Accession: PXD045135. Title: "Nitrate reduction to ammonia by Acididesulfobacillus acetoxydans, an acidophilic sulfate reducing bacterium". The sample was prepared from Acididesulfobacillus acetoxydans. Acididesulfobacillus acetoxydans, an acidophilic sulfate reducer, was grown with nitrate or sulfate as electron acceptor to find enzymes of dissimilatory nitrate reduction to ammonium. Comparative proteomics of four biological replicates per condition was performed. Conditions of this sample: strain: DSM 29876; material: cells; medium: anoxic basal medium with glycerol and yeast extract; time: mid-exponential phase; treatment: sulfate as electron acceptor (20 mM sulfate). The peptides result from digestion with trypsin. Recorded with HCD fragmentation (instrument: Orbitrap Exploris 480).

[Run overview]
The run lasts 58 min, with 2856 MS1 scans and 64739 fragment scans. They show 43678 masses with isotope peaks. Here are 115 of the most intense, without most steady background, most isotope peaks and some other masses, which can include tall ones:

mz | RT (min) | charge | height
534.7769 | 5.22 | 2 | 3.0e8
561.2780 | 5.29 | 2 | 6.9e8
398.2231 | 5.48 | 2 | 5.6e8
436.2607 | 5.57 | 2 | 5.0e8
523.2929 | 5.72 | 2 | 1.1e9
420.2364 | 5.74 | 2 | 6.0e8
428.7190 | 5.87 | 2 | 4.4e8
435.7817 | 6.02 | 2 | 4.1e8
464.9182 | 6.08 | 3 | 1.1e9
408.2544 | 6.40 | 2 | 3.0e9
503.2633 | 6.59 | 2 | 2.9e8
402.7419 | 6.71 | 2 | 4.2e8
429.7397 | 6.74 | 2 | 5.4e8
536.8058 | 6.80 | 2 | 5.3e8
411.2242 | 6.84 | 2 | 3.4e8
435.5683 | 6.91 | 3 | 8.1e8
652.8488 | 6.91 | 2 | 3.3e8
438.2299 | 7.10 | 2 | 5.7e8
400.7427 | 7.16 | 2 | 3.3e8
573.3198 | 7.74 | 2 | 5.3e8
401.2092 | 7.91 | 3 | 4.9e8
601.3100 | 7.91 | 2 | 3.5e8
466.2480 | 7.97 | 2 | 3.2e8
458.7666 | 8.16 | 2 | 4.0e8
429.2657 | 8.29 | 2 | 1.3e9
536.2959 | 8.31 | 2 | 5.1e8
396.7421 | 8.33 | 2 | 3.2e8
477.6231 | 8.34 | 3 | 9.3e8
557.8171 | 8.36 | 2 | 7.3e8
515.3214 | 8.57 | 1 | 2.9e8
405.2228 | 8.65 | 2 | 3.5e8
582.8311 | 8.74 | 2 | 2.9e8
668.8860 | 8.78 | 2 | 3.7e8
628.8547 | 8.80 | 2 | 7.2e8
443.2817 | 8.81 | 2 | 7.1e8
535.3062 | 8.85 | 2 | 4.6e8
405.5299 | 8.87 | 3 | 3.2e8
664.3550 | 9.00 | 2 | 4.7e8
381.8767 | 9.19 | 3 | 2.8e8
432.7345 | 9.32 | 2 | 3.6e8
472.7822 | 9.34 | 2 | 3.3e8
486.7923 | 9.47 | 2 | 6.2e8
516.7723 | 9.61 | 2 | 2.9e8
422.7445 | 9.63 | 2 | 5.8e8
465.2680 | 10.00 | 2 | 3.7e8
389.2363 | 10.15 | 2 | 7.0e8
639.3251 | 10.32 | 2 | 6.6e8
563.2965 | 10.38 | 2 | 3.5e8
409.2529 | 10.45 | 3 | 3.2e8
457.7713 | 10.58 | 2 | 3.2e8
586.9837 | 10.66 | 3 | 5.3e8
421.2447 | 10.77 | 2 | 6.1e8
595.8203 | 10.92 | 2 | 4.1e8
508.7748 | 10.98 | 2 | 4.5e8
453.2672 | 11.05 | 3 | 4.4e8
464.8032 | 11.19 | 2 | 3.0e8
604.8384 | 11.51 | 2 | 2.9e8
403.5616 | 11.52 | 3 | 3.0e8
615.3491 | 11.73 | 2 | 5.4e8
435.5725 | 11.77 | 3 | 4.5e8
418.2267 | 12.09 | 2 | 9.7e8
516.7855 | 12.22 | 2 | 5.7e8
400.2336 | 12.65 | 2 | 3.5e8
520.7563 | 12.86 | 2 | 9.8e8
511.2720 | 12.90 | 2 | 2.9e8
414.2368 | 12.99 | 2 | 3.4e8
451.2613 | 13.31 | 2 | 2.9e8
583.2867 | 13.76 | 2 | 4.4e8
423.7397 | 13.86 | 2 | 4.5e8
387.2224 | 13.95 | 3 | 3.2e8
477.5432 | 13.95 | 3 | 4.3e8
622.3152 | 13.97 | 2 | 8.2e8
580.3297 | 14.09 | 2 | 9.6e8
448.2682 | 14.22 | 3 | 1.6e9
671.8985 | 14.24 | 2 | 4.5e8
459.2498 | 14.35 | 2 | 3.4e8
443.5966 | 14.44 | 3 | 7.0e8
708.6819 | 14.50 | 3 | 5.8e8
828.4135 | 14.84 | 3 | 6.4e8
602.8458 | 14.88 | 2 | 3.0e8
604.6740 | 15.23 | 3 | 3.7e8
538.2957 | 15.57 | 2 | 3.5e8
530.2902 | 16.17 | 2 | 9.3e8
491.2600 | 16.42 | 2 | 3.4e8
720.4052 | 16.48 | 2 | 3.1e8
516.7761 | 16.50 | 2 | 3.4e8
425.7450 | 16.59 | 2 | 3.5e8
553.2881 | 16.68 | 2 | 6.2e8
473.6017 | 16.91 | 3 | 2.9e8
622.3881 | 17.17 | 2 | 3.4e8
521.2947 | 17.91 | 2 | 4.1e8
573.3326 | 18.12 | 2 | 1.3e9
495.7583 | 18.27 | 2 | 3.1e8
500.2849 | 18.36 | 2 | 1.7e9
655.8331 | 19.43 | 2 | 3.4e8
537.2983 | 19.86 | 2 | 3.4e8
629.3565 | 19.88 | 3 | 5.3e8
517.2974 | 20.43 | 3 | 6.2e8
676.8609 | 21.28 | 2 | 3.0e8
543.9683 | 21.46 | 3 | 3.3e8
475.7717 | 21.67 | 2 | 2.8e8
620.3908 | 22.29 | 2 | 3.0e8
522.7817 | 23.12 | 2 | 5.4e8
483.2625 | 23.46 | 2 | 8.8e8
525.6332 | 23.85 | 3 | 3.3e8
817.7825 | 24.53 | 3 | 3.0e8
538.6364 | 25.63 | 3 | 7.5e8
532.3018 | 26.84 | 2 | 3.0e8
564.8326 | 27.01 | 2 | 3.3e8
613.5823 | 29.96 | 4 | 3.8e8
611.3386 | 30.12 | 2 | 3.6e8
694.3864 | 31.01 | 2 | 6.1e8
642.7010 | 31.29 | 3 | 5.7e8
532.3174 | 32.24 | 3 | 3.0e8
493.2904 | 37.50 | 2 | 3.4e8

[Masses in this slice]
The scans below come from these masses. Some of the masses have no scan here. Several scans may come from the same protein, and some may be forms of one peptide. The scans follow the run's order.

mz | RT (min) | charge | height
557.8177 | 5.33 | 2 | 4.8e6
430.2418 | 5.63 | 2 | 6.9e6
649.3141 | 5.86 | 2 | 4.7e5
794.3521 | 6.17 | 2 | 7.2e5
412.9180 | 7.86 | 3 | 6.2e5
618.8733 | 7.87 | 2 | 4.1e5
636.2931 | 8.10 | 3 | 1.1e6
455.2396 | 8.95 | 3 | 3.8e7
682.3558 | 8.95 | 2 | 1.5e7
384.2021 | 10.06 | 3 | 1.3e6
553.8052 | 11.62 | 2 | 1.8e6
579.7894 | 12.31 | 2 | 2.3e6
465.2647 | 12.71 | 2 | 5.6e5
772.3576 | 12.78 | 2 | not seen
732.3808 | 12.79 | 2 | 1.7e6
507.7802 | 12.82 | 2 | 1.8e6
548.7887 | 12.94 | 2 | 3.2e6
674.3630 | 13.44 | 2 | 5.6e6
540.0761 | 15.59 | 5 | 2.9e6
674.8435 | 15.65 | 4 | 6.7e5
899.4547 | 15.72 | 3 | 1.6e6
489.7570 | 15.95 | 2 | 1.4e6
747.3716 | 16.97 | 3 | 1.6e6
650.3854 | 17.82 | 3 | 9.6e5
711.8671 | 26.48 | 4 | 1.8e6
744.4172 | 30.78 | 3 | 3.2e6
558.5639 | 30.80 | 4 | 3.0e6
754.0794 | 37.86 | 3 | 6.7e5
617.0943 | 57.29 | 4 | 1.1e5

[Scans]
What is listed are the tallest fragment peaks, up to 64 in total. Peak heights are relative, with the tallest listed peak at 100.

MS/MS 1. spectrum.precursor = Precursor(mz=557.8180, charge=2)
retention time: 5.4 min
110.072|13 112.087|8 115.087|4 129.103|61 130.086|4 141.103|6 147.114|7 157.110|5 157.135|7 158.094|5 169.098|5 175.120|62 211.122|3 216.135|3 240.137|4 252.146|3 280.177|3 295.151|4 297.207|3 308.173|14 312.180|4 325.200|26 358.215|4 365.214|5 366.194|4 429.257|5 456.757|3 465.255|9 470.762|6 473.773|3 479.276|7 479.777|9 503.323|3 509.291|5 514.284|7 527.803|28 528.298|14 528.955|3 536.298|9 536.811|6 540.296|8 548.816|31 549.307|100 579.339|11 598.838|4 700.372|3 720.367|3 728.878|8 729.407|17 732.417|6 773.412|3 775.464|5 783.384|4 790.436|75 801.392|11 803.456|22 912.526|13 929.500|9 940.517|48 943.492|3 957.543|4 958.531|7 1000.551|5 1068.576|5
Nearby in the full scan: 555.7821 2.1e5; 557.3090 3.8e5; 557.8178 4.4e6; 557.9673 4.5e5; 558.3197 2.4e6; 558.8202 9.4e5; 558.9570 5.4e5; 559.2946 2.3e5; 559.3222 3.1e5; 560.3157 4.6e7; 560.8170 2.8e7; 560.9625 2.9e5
Annotation: 110.072 immonium H, 112.087 immonium R-17, 141.103 a2, 157.110 y1-18, 158.094 y1-17, 169.098 b2, 175.120 y1, 295.151 y2-17, 297.207 a3, 308.173 b3-17, 312.180 y2, 325.200 b3, 366.194 y3-17, 465.255 y4-17, 470.762 b9(2+), 473.773 y8(2+), 509.291 y9(2+), 536.298 b5, 548.816 parent-18(2+), 549.307 parent-17(2+), 579.339 y5, 732.417 b7, 773.412 y7-17, 775.464 a8, 790.436 y7, 803.456 b8, 912.526 a9, 940.517 b9, 1000.551 y9-17
Shortlist:
1. PARPNPVAHR: 99%
Protein: Exo-alpha-sialidase (DEACI_2063, A0A8S0Y4R9)

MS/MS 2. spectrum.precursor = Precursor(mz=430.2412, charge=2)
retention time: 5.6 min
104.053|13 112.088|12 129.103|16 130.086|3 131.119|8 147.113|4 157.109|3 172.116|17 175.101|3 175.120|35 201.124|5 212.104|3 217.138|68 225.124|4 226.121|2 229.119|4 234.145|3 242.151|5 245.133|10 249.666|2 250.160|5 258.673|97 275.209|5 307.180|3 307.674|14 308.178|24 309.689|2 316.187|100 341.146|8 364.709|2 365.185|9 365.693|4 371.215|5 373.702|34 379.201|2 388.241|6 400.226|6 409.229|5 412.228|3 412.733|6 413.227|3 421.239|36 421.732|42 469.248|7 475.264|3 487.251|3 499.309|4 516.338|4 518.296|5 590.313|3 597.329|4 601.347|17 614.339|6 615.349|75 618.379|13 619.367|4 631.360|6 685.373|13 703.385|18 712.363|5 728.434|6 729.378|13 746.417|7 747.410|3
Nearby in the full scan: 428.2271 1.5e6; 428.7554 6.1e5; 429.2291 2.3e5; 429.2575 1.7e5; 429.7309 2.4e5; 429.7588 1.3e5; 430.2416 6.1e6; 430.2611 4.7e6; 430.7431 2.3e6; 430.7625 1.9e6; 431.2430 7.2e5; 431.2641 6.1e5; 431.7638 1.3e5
Annotation: 104.053 immonium M, 129.103 y1-18, 130.086 y1-17, 147.113 y1, 217.138 a2, 245.133 b2, 275.209 y2, 308.178 y5(2+), 341.146 int(PNE), 421.239 parent-18(2+), 421.732 parent-17(2+), 518.296 y4, 615.349 y5, 728.434 y6
Shortlist:
1. MLPNEKK: 95%
Protein: Dihydroorotate dehydrogenase (pyrD, A0A8S0WQT4)

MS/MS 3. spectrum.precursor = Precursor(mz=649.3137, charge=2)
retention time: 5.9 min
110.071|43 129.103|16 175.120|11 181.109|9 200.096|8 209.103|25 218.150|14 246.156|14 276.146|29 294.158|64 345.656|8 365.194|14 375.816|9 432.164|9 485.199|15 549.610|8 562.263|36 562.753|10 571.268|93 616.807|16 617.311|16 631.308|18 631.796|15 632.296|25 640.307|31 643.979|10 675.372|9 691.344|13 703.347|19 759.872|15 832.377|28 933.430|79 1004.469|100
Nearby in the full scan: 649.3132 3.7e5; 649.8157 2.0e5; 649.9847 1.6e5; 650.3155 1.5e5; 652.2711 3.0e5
Annotation: 110.071 immonium H, 129.103 a2, 175.120 y1, 181.109 int(HA-28), 209.103 int(HA), 246.156 y2, 276.146 b3-18, 294.158 b3, 365.194 b4, 562.263 b11(2+), 562.753 y10-17(2+), 571.268 y10(2+), 640.307 parent-18(2+), 703.347 y6, 832.377 y7, 933.430 y8, 1004.469 y9
Shortlist:
1. GVHATEEAQEAR: 99%
Protein: ABC transporter (DEACI_1420, A0A8S0WFJ1)

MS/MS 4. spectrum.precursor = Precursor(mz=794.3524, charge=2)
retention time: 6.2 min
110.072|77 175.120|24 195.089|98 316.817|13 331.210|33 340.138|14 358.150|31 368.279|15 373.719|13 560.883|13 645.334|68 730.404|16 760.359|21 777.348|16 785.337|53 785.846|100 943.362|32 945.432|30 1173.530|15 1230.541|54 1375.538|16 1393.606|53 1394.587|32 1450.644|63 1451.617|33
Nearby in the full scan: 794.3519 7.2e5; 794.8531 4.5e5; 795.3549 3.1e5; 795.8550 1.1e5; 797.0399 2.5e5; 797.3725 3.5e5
Annotation: 110.072 immonium H, 175.120 y1, 195.089 b2, 331.210 y3, 340.138 b3-18, 358.150 b3, 645.334 y6, 760.359 y7, 785.337 parent-18(2+), 785.846 parent-17(2+), 943.362 b9, 945.432 y9, 1173.530 y11, 1230.541 y12, 1393.606 y13, 1450.644 y14
Shortlist:
1. HGYGNNGQDQGEGVR: 99%
Protein: Lipid II isoglutaminyl synthase (glutamine-hydrolyzing) subunit GatD (gatD, A0A8S0WMP7)

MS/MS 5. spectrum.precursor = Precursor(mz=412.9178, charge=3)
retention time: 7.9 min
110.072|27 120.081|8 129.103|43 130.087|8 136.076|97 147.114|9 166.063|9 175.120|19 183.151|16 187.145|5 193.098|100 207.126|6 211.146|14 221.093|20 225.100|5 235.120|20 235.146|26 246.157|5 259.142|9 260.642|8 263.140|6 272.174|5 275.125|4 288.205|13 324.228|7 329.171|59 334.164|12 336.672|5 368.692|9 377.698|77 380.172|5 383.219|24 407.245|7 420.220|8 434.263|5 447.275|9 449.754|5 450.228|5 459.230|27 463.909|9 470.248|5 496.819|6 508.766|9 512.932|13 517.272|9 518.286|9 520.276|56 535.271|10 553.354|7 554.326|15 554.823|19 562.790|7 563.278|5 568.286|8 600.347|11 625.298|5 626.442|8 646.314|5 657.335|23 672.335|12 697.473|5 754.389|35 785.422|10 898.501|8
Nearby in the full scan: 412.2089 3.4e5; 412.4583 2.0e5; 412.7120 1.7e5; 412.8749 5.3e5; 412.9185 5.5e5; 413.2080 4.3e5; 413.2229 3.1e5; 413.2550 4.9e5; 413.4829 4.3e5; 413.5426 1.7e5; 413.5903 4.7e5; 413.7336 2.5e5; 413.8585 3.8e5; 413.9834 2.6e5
Annotation: 110.072 immonium H, 129.103 y1-18, 130.087 y1-17, 147.114 y1, 336.672 y6(2+), 407.245 parent-17(3+), 449.754 y8(2+), 517.272 y5-18, 535.271 y5, 554.823 y10(2+), 672.335 y6, 785.422 y7, 898.501 y8
Shortlist:
1. KPLILHESTAK: 90%
Protein: PD-(D/E)XK nuclease family transposase (DEACI_2070, A0A8S0W5I3)
Apparently also in the isolation window: GYVYPHHHAR (3+, m/z 412.87): 175.120 y1, 221.093 b2, 246.157 y2, 383.219 y3, 520.276 y4, 657.335 y5, 754.389 y6

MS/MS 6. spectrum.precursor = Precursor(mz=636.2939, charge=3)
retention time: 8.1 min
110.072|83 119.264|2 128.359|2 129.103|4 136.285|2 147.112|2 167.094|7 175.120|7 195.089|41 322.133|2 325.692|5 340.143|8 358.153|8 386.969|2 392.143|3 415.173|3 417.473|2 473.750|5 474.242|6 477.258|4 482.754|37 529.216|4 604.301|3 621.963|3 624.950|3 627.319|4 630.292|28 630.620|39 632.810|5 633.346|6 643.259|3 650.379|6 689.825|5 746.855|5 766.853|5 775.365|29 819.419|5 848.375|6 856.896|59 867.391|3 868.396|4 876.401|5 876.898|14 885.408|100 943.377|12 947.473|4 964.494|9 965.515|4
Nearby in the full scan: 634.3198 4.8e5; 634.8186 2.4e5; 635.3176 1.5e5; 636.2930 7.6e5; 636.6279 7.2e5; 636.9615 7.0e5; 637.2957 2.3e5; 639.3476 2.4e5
Compared with scan 4, this peptide measures about 319.17 Da heavier. The peaks in common include that scan's b2, b3, b9 and y1. Moved by the same mass: scan 4's y3 to 650.379 (y5 here), y6 to 964.494 (y8 here).
Annotation: 110.072 immonium H, 167.094 a2, 175.120 y1, 195.089 b2, 322.133 b6(2+), 325.692 y5(2+), 340.143 b3-18, 358.153 b3, 415.173 b4, 473.750 y8-18(2+), 474.242 y8-17(2+), 477.258 y3-17, 482.754 y8(2+), 529.216 b5, 604.301 y10(2+), 630.292 parent-18(3+), 630.620 parent-17(3+), 632.810 y11(2+), 633.346 y5-17, 643.259 b6, 650.379 y5, 689.825 y12(2+), 746.855 y13(2+), 766.853 y14-17(2+), 775.365 y14(2+), 819.419 y7-17, 848.375 y15-17(2+), 856.896 y15(2+), 876.401 y16-18(2+), 876.898 y16-17(2+), 885.408 y16(2+), 943.377 b9, 947.473 y8-17, 964.494 y8
Shortlist:
1. HGYGNNGQDQGEGVRYR: 99%
Protein: Lipid II isoglutaminyl synthase (glutamine-hydrolyzing) subunit GatD (gatD, A0A8S0WMP7)

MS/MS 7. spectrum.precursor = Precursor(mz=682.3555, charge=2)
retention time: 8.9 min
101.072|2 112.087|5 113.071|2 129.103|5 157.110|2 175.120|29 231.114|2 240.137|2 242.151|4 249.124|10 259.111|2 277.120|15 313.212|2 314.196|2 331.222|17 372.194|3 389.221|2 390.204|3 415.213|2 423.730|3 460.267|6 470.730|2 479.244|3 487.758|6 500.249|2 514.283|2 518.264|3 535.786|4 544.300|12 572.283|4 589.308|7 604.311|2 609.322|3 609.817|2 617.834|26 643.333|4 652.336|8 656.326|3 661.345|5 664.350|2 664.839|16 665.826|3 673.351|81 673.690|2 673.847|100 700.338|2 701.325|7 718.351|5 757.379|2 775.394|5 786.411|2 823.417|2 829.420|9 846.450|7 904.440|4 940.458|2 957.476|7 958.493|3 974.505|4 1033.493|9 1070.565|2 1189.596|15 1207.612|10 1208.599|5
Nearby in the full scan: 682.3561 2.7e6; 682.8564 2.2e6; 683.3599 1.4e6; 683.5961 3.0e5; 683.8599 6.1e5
Annotation: 112.087 immonium R-17, 129.103 y1-18, 249.124 a2, 259.111 b2-18, 277.120 b2, 415.213 b3-18, 460.267 y4, 514.283 b4-18, 535.786 y9-17(2+), 544.300 y9(2+), 572.283 b5-17, 589.308 b5, 673.351 parent-18(2+), 673.847 parent-17(2+), 757.379 b6-18, 775.394 b6, 904.440 b7, 1033.493 b8, 1070.565 y9-17
Shortlist:
1. FERVGWEEALK: 95%
Protein: Dimethyl sulfoxide reductase DmsA (DEACI_1820, A0A8S0XWP5)

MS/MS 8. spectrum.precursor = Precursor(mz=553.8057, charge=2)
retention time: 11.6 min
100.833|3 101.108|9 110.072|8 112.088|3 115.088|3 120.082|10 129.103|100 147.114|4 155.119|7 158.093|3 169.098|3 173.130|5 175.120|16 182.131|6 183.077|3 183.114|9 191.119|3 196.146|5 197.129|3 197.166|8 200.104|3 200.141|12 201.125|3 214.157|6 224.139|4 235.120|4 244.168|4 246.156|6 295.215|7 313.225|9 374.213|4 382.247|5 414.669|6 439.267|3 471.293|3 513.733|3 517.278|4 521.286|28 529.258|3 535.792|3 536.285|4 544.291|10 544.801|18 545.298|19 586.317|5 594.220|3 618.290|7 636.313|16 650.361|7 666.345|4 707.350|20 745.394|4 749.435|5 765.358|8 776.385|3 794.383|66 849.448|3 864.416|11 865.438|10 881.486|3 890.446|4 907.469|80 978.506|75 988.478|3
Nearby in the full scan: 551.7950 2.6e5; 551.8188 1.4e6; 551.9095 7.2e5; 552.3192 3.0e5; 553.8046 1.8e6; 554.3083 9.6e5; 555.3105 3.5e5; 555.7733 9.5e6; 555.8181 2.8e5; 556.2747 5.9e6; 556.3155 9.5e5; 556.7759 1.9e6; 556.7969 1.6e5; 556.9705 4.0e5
Annotation: 101.108 a1, 112.088 immonium R-17, 120.082 immonium F, 158.093 y1-17, 173.130 int(LS-28), 175.120 y1, 182.131 b2-18, 183.114 b2-17, 200.104 int(QA), 200.141 b2, 201.125 int(LS), 246.156 y2, 295.215 b3-18, 313.225 b3, 374.213 y3, 382.247 b4-18, 471.293 b5, 521.286 y4, 544.801 parent-18(2+), 545.298 parent-18(2+) isotope, 586.317 b6, 636.313 y5, 707.350 y6, 794.383 y7, 890.446 y8-17, 907.469 y8, 978.506 y9
Shortlist:
1. KALSADFQAR: 99%
Protein: Exo-alpha-sialidase (DEACI_2063, A0A8S0Y4R9)

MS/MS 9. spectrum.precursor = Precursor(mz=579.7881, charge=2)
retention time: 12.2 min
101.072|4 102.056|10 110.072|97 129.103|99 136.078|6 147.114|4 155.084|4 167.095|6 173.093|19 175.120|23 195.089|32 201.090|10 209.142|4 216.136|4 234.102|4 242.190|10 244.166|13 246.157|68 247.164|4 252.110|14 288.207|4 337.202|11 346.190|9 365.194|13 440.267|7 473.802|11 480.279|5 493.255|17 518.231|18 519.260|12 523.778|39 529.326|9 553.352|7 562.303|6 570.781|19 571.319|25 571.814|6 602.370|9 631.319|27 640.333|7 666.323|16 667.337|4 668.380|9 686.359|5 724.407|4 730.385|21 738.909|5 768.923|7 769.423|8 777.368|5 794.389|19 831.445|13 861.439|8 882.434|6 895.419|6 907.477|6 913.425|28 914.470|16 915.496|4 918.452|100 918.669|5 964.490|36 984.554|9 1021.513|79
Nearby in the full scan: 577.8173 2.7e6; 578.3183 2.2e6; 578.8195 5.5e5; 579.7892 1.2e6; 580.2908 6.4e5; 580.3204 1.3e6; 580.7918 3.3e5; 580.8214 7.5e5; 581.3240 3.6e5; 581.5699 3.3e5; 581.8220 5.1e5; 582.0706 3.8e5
Annotation: 101.072 immonium Q, 110.072 immonium H, 167.095 a2, 175.120 y1, 195.089 b2, 234.102 b3-18, 246.157 y2, 252.110 b3, 337.202 a4, 365.194 b4, 493.255 b5, 519.260 y5, 570.781 parent-18(2+), 640.333 b6, 666.323 y6, 777.368 y7-17, 794.389 y7, 895.419 b9-18, 907.477 y8, 913.425 b9, 964.490 y9, 1021.513 y10
Shortlist:
1. HGGLQFGTDAR: 99%
Protein: Dihydroorotate dehydrogenase (pyrD, A0A8S0WQT4)
Apparently also in the isolation window: LKGMVLGDNGR (2+, m/z 580.32): 242.190 b2, 518.231 y5, 631.319 y6, 730.385 y7, 918.452 y9

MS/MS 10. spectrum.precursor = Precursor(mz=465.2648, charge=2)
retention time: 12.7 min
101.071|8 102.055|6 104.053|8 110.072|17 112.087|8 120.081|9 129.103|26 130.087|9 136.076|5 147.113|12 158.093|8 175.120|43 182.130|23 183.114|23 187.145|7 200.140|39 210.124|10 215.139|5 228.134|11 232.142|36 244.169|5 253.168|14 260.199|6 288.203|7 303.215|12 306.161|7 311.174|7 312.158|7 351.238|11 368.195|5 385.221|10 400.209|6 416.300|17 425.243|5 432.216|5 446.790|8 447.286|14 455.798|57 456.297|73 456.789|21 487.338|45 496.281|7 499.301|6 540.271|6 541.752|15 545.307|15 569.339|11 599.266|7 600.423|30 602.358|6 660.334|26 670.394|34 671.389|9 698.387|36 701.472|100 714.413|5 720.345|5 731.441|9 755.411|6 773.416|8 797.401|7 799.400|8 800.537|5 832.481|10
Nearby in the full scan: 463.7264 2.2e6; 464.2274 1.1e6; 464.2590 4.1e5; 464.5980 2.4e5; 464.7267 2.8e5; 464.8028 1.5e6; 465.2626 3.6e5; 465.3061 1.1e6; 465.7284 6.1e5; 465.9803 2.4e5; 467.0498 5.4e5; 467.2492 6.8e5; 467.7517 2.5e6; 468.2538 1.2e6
Annotation: 102.055 immonium E, 112.087 immonium R-17, 158.093 y1-17, 175.120 y1, 232.142 y2, 253.168 b2-17, 368.195 b3-17, 385.221 b3, 400.209 y7-17(2+), 545.307 y5, 569.339 b5, 660.334 y6, 670.394 a6, 698.387 b6, 755.411 b7
Shortlist:
1. LRDIAEGR: 99%
Protein: Acetyl-coenzyme A synthetase (acsA, A0A8S0W2W4)

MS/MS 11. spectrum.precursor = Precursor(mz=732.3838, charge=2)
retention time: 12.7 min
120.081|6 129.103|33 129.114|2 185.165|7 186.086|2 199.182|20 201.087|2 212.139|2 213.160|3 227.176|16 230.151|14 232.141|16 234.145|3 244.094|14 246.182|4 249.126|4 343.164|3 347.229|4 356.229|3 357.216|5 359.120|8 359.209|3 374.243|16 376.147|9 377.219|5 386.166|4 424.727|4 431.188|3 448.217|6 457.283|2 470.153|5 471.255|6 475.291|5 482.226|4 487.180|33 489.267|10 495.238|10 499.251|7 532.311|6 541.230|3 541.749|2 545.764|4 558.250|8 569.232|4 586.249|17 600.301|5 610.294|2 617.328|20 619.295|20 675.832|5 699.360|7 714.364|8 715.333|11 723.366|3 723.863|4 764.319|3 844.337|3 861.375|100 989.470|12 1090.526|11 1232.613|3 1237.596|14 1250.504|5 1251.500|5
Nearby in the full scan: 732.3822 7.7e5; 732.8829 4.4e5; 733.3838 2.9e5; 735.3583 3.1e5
Annotation: 120.081 immonium F, 129.114 immonium R, 199.182 a2, 212.139 int(TK-18), 227.176 b2, 230.151 int(TK), 232.141 y2, 249.126 int(FT), 356.229 b3-18, 359.209 int(FTK-18), 374.243 b3, 377.219 int(FTK), 431.188 y8(2+), 448.217 y4, 457.283 b4-18, 475.291 b4, 495.238 y9(2+), 545.764 y10(2+), 610.294 y11-18(2+), 619.295 y11(2+), 675.832 y12(2+), 723.366 parent-18(2+), 723.863 parent-17(2+), 764.319 y7, 844.337 y8-17, 861.375 y8, 989.470 y9, 1090.526 y10, 1232.613 b11, 1237.596 y11
Shortlist:
1. IIFTKPNSDTDGR: 99%
Protein: Exo-alpha-sialidase (DEACI_2063, A0A8S0Y4R9)

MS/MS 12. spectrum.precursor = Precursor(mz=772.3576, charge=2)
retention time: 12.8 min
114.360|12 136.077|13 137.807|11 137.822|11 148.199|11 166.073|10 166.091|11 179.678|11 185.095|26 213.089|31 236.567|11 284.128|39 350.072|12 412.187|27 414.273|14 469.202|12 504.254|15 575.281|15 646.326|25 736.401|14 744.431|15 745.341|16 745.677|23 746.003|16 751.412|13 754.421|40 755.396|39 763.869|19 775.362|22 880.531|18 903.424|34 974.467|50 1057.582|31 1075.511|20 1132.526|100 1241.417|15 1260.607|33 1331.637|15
Annotation: 185.095 a2, 213.089 b2, 284.128 b3, 412.187 b4, 469.202 b5, 504.254 y4, 575.281 y5, 646.326 y6, 775.362 y7, 903.424 y8, 974.467 y9, 1075.511 y10, 1132.526 y11, 1260.607 y12, 1331.637 y13
Shortlist:
1. DPAQGTAQEAAEEAR: 99%
Protein: Exo-alpha-sialidase (DEACI_2063, A0A8S0Y4R9)

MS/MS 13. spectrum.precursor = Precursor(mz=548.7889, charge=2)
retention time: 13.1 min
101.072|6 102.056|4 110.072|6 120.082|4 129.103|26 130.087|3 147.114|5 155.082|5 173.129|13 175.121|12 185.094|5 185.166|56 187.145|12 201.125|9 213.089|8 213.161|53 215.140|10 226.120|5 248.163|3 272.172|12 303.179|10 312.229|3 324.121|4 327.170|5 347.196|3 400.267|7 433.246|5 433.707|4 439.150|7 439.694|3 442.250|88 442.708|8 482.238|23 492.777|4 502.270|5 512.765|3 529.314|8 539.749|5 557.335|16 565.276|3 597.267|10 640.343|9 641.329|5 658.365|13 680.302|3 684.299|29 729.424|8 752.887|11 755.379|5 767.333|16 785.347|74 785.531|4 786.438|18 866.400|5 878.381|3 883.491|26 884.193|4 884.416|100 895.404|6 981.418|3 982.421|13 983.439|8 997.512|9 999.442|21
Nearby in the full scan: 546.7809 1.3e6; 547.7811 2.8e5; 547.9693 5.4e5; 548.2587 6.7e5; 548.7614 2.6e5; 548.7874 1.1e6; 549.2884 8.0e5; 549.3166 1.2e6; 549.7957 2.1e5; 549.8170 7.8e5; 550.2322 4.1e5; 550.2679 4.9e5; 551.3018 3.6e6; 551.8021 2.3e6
Annotation: 173.129 int(VT-28), 175.121 y1, 185.166 a2, 201.125 int(VT), 213.161 b2, 312.229 b3, 433.707 y8-18(2+), 442.708 y8(2+), 482.238 y4, 597.267 y5, 684.299 y6, 767.333 y7-18, 785.347 y7, 866.400 y8-18, 884.416 y8
Shortlist:
1. VLVTSDGSYR: 99%
Protein: Acetyl-coenzyme A synthetase (acsA, A0A8S0W2W4)
Apparently also in the isolation window: ITPGATPLAEK (2+, m/z 549.32): 147.114 y1, 215.140 b2, 347.196 y3, 557.335 y5, 786.438 y8, 883.491 y9

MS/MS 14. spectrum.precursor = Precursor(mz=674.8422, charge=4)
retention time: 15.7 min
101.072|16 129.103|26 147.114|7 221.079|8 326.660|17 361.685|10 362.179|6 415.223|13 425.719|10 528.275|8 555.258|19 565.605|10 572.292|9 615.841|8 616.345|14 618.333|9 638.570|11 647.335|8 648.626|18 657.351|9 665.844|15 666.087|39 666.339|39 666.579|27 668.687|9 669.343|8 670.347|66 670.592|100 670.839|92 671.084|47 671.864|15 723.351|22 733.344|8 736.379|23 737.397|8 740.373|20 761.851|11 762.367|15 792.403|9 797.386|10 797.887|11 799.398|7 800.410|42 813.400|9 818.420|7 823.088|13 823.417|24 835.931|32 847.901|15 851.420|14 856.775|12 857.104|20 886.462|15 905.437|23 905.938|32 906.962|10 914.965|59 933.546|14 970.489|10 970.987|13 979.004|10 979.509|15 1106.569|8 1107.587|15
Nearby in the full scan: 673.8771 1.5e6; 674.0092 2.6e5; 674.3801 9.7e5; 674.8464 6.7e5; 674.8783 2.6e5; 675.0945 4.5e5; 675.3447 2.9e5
Annotation: 101.072 a1, 129.103 y1-18, 147.114 y1, 326.660 b6-17(2+), 361.685 b7-18(2+), 362.179 b7-17(2+), 425.719 b8-18(2+), 555.258 b5-17, 572.292 b5, 669.343 b6, 670.347 parent-18(4+), 670.592 parent-17(4+), 670.839 parent-17(4+) isotope, 671.084 parent-17(4+) 2nd isotope, 671.864 y12(2+), 723.351 b7-17, 736.379 y13(2+), 740.373 b7, 799.398 y22(3+), 800.410 y14(2+), 813.400 b16(2+), 823.088 y23(3+), 823.417 y23(3+) isotope, 835.931 y15(2+), 851.420 b8-17, 856.775 y24(3+), 857.104 y24(3+) isotope, 886.462 y16(2+), 905.938 y17-18(2+), 914.965 y17(2+), 970.489 y18-17(2+), 970.987 y18-17(2+) isotope, 979.004 y18(2+), 979.509 y18(2+) isotope
Shortlist:
1. QTARDPAQGTAQEAAEEARRESVPK: 99%
Protein: Exo-alpha-sialidase (DEACI_2063, A0A8S0Y4R9)

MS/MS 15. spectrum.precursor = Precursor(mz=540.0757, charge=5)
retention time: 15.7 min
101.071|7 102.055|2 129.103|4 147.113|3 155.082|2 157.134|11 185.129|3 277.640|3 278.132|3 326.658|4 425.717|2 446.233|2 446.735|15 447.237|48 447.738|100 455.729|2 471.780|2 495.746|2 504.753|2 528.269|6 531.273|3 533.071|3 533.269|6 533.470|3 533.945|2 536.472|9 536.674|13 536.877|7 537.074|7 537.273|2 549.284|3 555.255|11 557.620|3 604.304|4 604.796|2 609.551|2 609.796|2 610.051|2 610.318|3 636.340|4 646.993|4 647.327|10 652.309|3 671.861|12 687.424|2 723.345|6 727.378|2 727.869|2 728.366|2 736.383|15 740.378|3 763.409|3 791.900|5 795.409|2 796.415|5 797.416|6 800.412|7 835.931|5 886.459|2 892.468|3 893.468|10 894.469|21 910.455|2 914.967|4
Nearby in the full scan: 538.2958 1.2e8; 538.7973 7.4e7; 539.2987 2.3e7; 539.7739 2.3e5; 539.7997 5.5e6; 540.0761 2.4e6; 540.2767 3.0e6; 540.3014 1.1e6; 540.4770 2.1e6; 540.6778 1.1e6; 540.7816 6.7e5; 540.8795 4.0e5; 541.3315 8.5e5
Same neutral mass as scan 14, in a different charge state and at about the same time. The peaks in common include that scan's b7, y1, y12(2+), y13(2+), y14(2+), y15(2+), y16(2+) and y17(2+).
Annotation: 101.071 a1, 102.055 immonium E, 129.103 y1-18, 147.113 y1, 277.640 b5-18(2+), 278.132 b5-17(2+), 326.658 b6-17(2+), 425.717 b8-18(2+), 471.780 y8(2+), 504.753 b10-18(2+), 533.945 y14(3+), 536.472 parent-18(5+), 536.674 parent-17(5+), 536.877 parent-17(5+) isotope, 537.074 parent-17(5+) 2nd isotope, 537.273 parent-17(5+) 3rd isotope, 555.255 b5-17, 557.620 y15(3+), 604.304 b12-18(2+), 604.796 b12-17(2+), 610.318 y17(3+), 636.340 y11(2+), 652.309 b6-17, 671.861 y12(2+), 723.345 b7-17, 727.378 y13-18(2+), 727.869 y13-17(2+), 728.366 y13-17(2+) isotope, 736.383 y13(2+), 740.378 b7, 791.900 y14-17(2+), 800.412 y14(2+), 835.931 y15(2+), 886.459 y16(2+), 914.967 y17(2+)
Shortlist:
1. QTARDPAQGTAQEAAEEARRESVPK: 90%
Protein: Exo-alpha-sialidase (DEACI_2063, A0A8S0Y4R9)

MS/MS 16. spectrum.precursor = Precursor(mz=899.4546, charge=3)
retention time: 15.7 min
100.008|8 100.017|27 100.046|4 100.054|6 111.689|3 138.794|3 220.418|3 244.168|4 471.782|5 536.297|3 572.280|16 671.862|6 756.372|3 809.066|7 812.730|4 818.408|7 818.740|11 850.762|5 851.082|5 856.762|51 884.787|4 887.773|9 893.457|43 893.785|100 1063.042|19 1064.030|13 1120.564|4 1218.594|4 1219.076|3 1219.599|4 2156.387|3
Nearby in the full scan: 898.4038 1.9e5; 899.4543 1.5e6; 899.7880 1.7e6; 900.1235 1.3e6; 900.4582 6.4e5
Annotation: 244.168 y2, 471.782 y8(2+), 536.297 y9(2+), 572.280 b5, 671.862 y12(2+), 893.457 parent-18(3+), 893.785 parent-17(3+), 1063.042 y20(2+), 1120.564 y21(2+), 1218.594 b23-17(2+)
Shortlist:
1. QTARDPAQGTAQEAAEEARRESVPK: 90%
Protein: Exo-alpha-sialidase (DEACI_2063, A0A8S0Y4R9)

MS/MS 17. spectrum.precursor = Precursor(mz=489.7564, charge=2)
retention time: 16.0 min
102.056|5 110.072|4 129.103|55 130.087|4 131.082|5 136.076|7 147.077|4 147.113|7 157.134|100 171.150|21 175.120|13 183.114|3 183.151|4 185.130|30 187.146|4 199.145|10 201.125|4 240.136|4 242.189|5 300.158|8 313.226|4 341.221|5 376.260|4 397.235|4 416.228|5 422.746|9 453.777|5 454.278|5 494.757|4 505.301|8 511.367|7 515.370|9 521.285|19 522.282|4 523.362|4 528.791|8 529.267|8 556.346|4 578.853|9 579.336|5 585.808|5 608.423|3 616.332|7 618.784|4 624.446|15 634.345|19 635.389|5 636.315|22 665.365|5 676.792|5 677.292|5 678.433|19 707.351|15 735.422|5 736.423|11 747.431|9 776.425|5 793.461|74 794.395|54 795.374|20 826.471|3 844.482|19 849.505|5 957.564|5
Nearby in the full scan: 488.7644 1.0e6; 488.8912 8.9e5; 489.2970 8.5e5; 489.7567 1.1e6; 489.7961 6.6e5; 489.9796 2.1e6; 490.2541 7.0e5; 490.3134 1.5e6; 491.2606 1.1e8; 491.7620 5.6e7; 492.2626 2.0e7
Against scan 8, the neutral mass is about 128.10 Da lighter. Shared peaks include that scan's y1, y4, y5 and y6. Moved by the same mass: that scan's b3 to 185.130 (b2 here).
Annotation: 157.134 a2, 175.120 y1, 185.130 b2, 521.285 y4, 636.315 y5, 707.351 y6
Shortlist:
1. ALSADFQAR: 99%
Protein: Exo-alpha-sialidase (DEACI_2063, A0A8S0Y4R9)
Apparently also in the isolation window: VVIKALPLEEKTK (3+, m/z 489.98): 147.113 y1, 199.145 b2, 376.260 y3, 505.301 y4, 511.367 b5, 624.446 b6, 634.345 y5, 747.431 y6, 844.482 y7, 957.564 y8

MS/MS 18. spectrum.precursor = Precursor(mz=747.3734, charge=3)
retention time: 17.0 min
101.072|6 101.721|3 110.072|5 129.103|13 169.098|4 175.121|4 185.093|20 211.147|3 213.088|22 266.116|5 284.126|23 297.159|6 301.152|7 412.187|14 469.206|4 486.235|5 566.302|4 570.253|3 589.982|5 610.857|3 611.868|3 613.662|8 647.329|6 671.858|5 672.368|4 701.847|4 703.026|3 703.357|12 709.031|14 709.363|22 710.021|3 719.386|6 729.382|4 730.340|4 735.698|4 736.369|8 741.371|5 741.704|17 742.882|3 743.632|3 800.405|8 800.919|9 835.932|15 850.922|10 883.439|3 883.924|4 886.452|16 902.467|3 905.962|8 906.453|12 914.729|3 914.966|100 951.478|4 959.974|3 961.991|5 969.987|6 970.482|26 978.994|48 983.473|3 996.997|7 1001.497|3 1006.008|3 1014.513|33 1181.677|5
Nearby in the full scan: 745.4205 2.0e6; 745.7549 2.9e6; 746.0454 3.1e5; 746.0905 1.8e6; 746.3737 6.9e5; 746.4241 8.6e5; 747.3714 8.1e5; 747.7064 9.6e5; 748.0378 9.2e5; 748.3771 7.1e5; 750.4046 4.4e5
Relative to scan 14, this peptide measures about 456.24 Da lighter. The peaks in common include scan 14's y12(2+), y14(2+), y15(2+), y16(2+), y17(2+) and y18(2+). Moved by the same mass: that scan's b7 to 284.126 (b3 here).
Annotation: 101.072 immonium Q, 129.103 y1-18, 169.098 int(PA), 185.093 a2, 213.088 b2, 266.116 b3-18, 284.126 b3, 297.159 int(PAQ), 301.152 int(TAQ), 412.187 b4, 469.206 b5, 486.235 int(EEAR), 570.253 b6, 671.858 y12(2+), 709.031 y20(3+), 709.363 y20(3+) isotope, 741.371 parent-18(3+), 741.704 parent-17(3+), 800.405 y14(2+), 835.932 y15(2+), 886.452 y16(2+), 905.962 y17-18(2+), 906.453 y17-17(2+), 914.966 y17(2+), 969.987 y18-18(2+), 970.482 y18-17(2+), 978.994 y18(2+), 1006.008 y19-17(2+), 1014.513 y19(2+)
Shortlist:
1. DPAQGTAQEAAEEARRESVPK: 90%
Protein: Exo-alpha-sialidase (DEACI_2063, A0A8S0Y4R9)

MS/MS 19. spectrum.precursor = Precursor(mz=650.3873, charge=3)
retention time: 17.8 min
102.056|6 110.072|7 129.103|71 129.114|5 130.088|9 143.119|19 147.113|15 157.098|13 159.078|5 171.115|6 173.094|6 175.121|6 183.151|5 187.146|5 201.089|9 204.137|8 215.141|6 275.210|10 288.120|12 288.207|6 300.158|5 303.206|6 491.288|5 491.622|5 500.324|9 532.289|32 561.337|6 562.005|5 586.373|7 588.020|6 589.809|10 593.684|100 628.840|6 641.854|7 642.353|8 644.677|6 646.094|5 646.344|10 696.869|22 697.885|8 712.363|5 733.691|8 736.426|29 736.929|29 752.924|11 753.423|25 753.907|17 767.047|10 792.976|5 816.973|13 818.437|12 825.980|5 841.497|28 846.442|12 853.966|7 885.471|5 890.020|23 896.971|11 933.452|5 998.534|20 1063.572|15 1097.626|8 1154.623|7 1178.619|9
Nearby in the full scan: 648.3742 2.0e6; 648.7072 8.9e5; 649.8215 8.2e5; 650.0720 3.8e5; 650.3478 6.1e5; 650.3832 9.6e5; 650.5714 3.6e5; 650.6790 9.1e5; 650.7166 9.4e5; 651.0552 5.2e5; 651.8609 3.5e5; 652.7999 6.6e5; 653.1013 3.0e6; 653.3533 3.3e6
Annotation: 102.056 immonium E, 110.072 immonium H, 129.103 y1-18, 129.114 immonium R, 130.088 y1-17, 143.119 a2, 147.113 y1, 171.115 b2, 275.210 y2, 561.337 y15(3+), 593.684 y16(3+), 736.426 y13(2+), 736.929 y13(2+) isotope, 792.976 y14(2+), 841.497 y15(2+), 890.020 y16(2+)
Shortlist:
1. GLPPLPAHRPLLEGPEKK: 90%
Protein: Dimethyl sulfoxide reductase DmsA (DEACI_1820, A0A8S0XWP5)

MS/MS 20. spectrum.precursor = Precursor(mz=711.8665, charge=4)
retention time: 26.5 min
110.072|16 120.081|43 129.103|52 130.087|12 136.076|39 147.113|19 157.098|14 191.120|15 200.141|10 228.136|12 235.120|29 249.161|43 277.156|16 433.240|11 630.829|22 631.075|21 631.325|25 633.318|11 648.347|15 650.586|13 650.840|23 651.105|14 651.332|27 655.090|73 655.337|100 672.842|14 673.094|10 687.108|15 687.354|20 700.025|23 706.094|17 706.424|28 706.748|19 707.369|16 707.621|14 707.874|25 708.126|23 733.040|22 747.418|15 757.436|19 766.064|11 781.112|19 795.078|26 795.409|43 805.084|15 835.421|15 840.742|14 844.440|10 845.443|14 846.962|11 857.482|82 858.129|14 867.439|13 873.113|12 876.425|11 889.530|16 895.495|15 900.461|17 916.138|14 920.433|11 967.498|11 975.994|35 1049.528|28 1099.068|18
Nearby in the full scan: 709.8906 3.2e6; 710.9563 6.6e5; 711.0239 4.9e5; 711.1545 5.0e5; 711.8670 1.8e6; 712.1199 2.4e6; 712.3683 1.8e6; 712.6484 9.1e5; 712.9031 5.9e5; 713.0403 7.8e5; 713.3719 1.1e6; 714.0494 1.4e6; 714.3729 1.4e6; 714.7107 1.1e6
Annotation: 110.072 immonium H, 120.081 immonium F, 129.103 a2, 130.087 y1-17, 147.113 y1, 157.098 b2, 200.141 a3, 228.136 b3, 433.240 y4, 648.347 b7, 655.090 y24(4+), 655.337 y24(4+) isotope, 672.842 y25(4+), 673.094 y25(4+) isotope, 700.025 y19(3+), 707.369 parent-18(4+), 707.621 parent-17(4+), 707.874 parent-17(4+) isotope, 708.126 parent-17(4+) 2nd isotope, 733.040 y20(3+), 747.418 b8, 766.064 y21(3+), 795.078 y22(3+), 795.409 y22(3+) isotope, 845.443 y15(2+), 873.113 y24(3+), 876.425 b25(3+), 975.994 y18(2+), 1049.528 y19(2+), 1099.068 y20(2+)
Shortlist:
1. VGAPHSVVFGGFSAESLRDRINDSQAK: 90%
Protein: Acetyl-coenzyme A synthetase (acsA, A0A8S0W2W4)

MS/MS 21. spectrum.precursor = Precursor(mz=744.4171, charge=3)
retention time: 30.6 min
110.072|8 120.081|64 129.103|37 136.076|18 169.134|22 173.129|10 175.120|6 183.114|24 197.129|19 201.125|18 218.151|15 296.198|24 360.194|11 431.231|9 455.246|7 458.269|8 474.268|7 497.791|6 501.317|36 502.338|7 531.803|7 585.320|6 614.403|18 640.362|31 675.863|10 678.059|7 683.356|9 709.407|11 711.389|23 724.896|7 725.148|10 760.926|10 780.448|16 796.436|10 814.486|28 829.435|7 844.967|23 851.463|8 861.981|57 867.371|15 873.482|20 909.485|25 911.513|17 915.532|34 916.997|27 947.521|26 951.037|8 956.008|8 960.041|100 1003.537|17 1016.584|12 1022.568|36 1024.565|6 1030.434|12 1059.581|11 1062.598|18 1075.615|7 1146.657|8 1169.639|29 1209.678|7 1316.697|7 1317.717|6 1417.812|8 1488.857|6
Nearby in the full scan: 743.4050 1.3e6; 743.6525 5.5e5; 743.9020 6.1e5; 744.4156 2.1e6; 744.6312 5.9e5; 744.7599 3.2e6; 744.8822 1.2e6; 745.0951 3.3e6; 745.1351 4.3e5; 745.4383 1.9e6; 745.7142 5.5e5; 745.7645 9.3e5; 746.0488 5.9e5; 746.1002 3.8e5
Annotation: 120.081 immonium F, 175.120 y1, 455.246 b9(2+), 458.269 y8(2+), 501.317 y4, 531.803 y9(2+), 585.320 b11(2+), 614.403 y5, 814.486 y7, 909.485 b9, 915.532 y8, 1022.568 b10, 1059.581 y19(2+), 1062.598 y9, 1169.639 b11, 1209.678 y10, 1316.697 b12
Shortlist:
1. IGALARPDDIFFTAELPKTR: 90%
Protein: Acetyl-coenzyme A synthetase (acsA, A0A8S0W2W4)
Apparently also in the isolation window: VTLPVYAAGTLAKPFKELDAK (3+, m/z 744.76): 201.125 b2, 218.151 y2, 947.521 y8, 1075.615 y9, 1146.657 y10, 1417.812 y13, 1488.857 y14

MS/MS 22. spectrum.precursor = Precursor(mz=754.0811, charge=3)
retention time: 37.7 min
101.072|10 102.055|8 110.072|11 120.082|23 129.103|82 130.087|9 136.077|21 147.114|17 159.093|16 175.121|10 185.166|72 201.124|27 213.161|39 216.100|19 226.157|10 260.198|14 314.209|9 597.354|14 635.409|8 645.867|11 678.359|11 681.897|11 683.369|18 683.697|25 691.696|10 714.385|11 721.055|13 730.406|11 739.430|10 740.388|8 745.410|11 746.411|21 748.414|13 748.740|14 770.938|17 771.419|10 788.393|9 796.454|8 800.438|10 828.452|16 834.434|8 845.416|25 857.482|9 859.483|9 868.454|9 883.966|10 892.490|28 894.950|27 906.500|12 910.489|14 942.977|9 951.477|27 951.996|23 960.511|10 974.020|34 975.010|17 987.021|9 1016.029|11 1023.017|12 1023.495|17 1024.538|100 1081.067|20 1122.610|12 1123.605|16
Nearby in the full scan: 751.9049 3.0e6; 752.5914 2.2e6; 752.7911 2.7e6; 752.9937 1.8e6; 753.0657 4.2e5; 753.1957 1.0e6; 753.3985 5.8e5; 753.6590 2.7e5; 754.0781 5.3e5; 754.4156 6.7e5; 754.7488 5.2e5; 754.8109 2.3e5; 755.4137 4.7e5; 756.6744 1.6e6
Annotation: 101.072 immonium Q, 102.055 immonium E, 110.072 immonium H, 120.082 immonium F, 129.103 y1-18, 130.087 y1-17, 136.077 immonium Y, 147.114 y1, 185.166 a2, 213.161 b2, 216.100 int(SQ), 260.198 y2, 314.209 b3, 645.867 y11(2+), 714.385 y12(2+), 721.055 y18(3+), 748.414 parent-17(3+), 770.938 y13(2+), 828.452 y14(2+), 883.966 y15-17(2+), 892.490 y15(2+), 906.500 y8, 942.977 b16-17(2+), 951.477 b16(2+), 974.020 y16(2+), 1016.029 y17-17(2+), 1024.538 y17(2+), 1081.067 y18(2+)
Shortlist:
1. VLTYQDLHREVSQFANVLK: 99%
Protein: Acetyl-coenzyme A synthetase (acsA, A0A8S0W2W4)

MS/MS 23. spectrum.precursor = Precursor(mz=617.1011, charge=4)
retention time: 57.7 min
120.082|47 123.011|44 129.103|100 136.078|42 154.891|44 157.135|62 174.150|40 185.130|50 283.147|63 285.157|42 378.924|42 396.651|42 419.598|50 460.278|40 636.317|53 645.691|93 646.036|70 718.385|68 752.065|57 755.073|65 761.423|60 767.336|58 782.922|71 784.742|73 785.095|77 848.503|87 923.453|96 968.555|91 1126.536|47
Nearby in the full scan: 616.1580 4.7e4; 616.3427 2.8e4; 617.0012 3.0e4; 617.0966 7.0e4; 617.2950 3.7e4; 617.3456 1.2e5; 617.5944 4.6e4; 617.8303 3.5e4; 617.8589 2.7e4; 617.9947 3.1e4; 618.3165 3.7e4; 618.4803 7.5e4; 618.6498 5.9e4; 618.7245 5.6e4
Annotation: none made
Shortlist: unidentified

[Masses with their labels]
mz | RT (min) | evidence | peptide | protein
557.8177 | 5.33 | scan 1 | PARPNPVAHR | Exo-alpha-sialidase (A0A8S0Y4R9)
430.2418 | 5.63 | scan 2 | MLPNEKK | pyrD
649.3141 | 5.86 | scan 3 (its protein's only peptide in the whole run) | GVHATEEAQEAR | ABC transporter (A0A8S0WFJ1) (rests on one peptide)
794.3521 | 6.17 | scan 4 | HGYGNNGQDQGEGVR | gatD
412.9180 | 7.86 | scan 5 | KPLILHESTAK | PD-(D/E)XK nuclease family transposase (A0A8S0W5I3)
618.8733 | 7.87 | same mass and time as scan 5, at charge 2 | KPLILHESTAK | PD-(D/E)XK nuclease family transposase (A0A8S0W5I3)
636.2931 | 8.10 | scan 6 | HGYGNNGQDQGEGVRYR | gatD
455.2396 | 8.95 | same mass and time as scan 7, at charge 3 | FERVGWEEALK | Dimethyl sulfoxide reductase DmsA (A0A8S0XWP5)
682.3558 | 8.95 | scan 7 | FERVGWEEALK | Dimethyl sulfoxide reductase DmsA (A0A8S0XWP5)
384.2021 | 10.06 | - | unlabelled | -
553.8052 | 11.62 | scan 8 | KALSADFQAR | Exo-alpha-sialidase (A0A8S0Y4R9)
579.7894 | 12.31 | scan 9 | HGGLQFGTDAR | pyrD
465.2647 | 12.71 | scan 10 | LRDIAEGR | acsA
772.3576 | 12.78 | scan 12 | DPAQGTAQEAAEEAR | Exo-alpha-sialidase (A0A8S0Y4R9)
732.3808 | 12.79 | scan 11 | IIFTKPNSDTDGR | Exo-alpha-sialidase (A0A8S0Y4R9)
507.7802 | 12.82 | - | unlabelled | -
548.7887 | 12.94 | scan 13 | VLVTSDGSYR | acsA
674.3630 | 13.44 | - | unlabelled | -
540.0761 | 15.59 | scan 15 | QTARDPAQGTAQEAAEEARRESVPK | Exo-alpha-sialidase (A0A8S0Y4R9)
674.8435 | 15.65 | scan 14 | QTARDPAQGTAQEAAEEARRESVPK | Exo-alpha-sialidase (A0A8S0Y4R9)
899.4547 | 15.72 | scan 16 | QTARDPAQGTAQEAAEEARRESVPK | Exo-alpha-sialidase (A0A8S0Y4R9)
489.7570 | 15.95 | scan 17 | ALSADFQAR | Exo-alpha-sialidase (A0A8S0Y4R9)
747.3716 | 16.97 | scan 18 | DPAQGTAQEAAEEARRESVPK | Exo-alpha-sialidase (A0A8S0Y4R9)
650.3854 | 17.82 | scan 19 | GLPPLPAHRPLLEGPEKK | Dimethyl sulfoxide reductase DmsA (A0A8S0XWP5)
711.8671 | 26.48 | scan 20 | VGAPHSVVFGGFSAESLRDRINDSQAK | acsA
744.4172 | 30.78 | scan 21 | IGALARPDDIFFTAELPKTR | acsA
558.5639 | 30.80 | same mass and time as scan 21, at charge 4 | IGALARPDDIFFTAELPKTR | acsA
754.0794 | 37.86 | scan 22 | VLTYQDLHREVSQFANVLK | acsA
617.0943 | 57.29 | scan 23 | unlabelled | -

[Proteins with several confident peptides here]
- Scans 1, 8, 11, 12, 14, 15, 16, 17 and 18: 7 peptides of Exo-alpha-sialidase (DEACI_2063, A0A8S0Y4R9). These scans cover residues 242-254, 342-351, 358-382 and 421-430 of its 463 residues.
- Scans 2 and 9: 2 peptides of Dihydroorotate dehydrogenase (pyrD, A0A8S0WQT4). These scans cover residues 1-7 and 147-157 of its 328 residues.
- Scans 4 and 6: 2 peptides of Lipid II isoglutaminyl synthase (glutamine-hydrolyzing) subunit GatD (gatD, A0A8S0WMP7). These scans cover residues 228-244 of its 301 residues.
- Scans 7 and 19: 2 peptides of Dimethyl sulfoxide reductase DmsA (DEACI_1820, A0A8S0XWP5). These scans cover residues 75-85 and 538-555 of its 676 residues.
- Scans 10, 13, 20, 21 and 22: 5 peptides of Acetyl-coenzyme A synthetase (acsA, A0A8S0W2W4). These scans cover residues 109-127, 157-193, 587-606 and 615-622 of its 647 residues.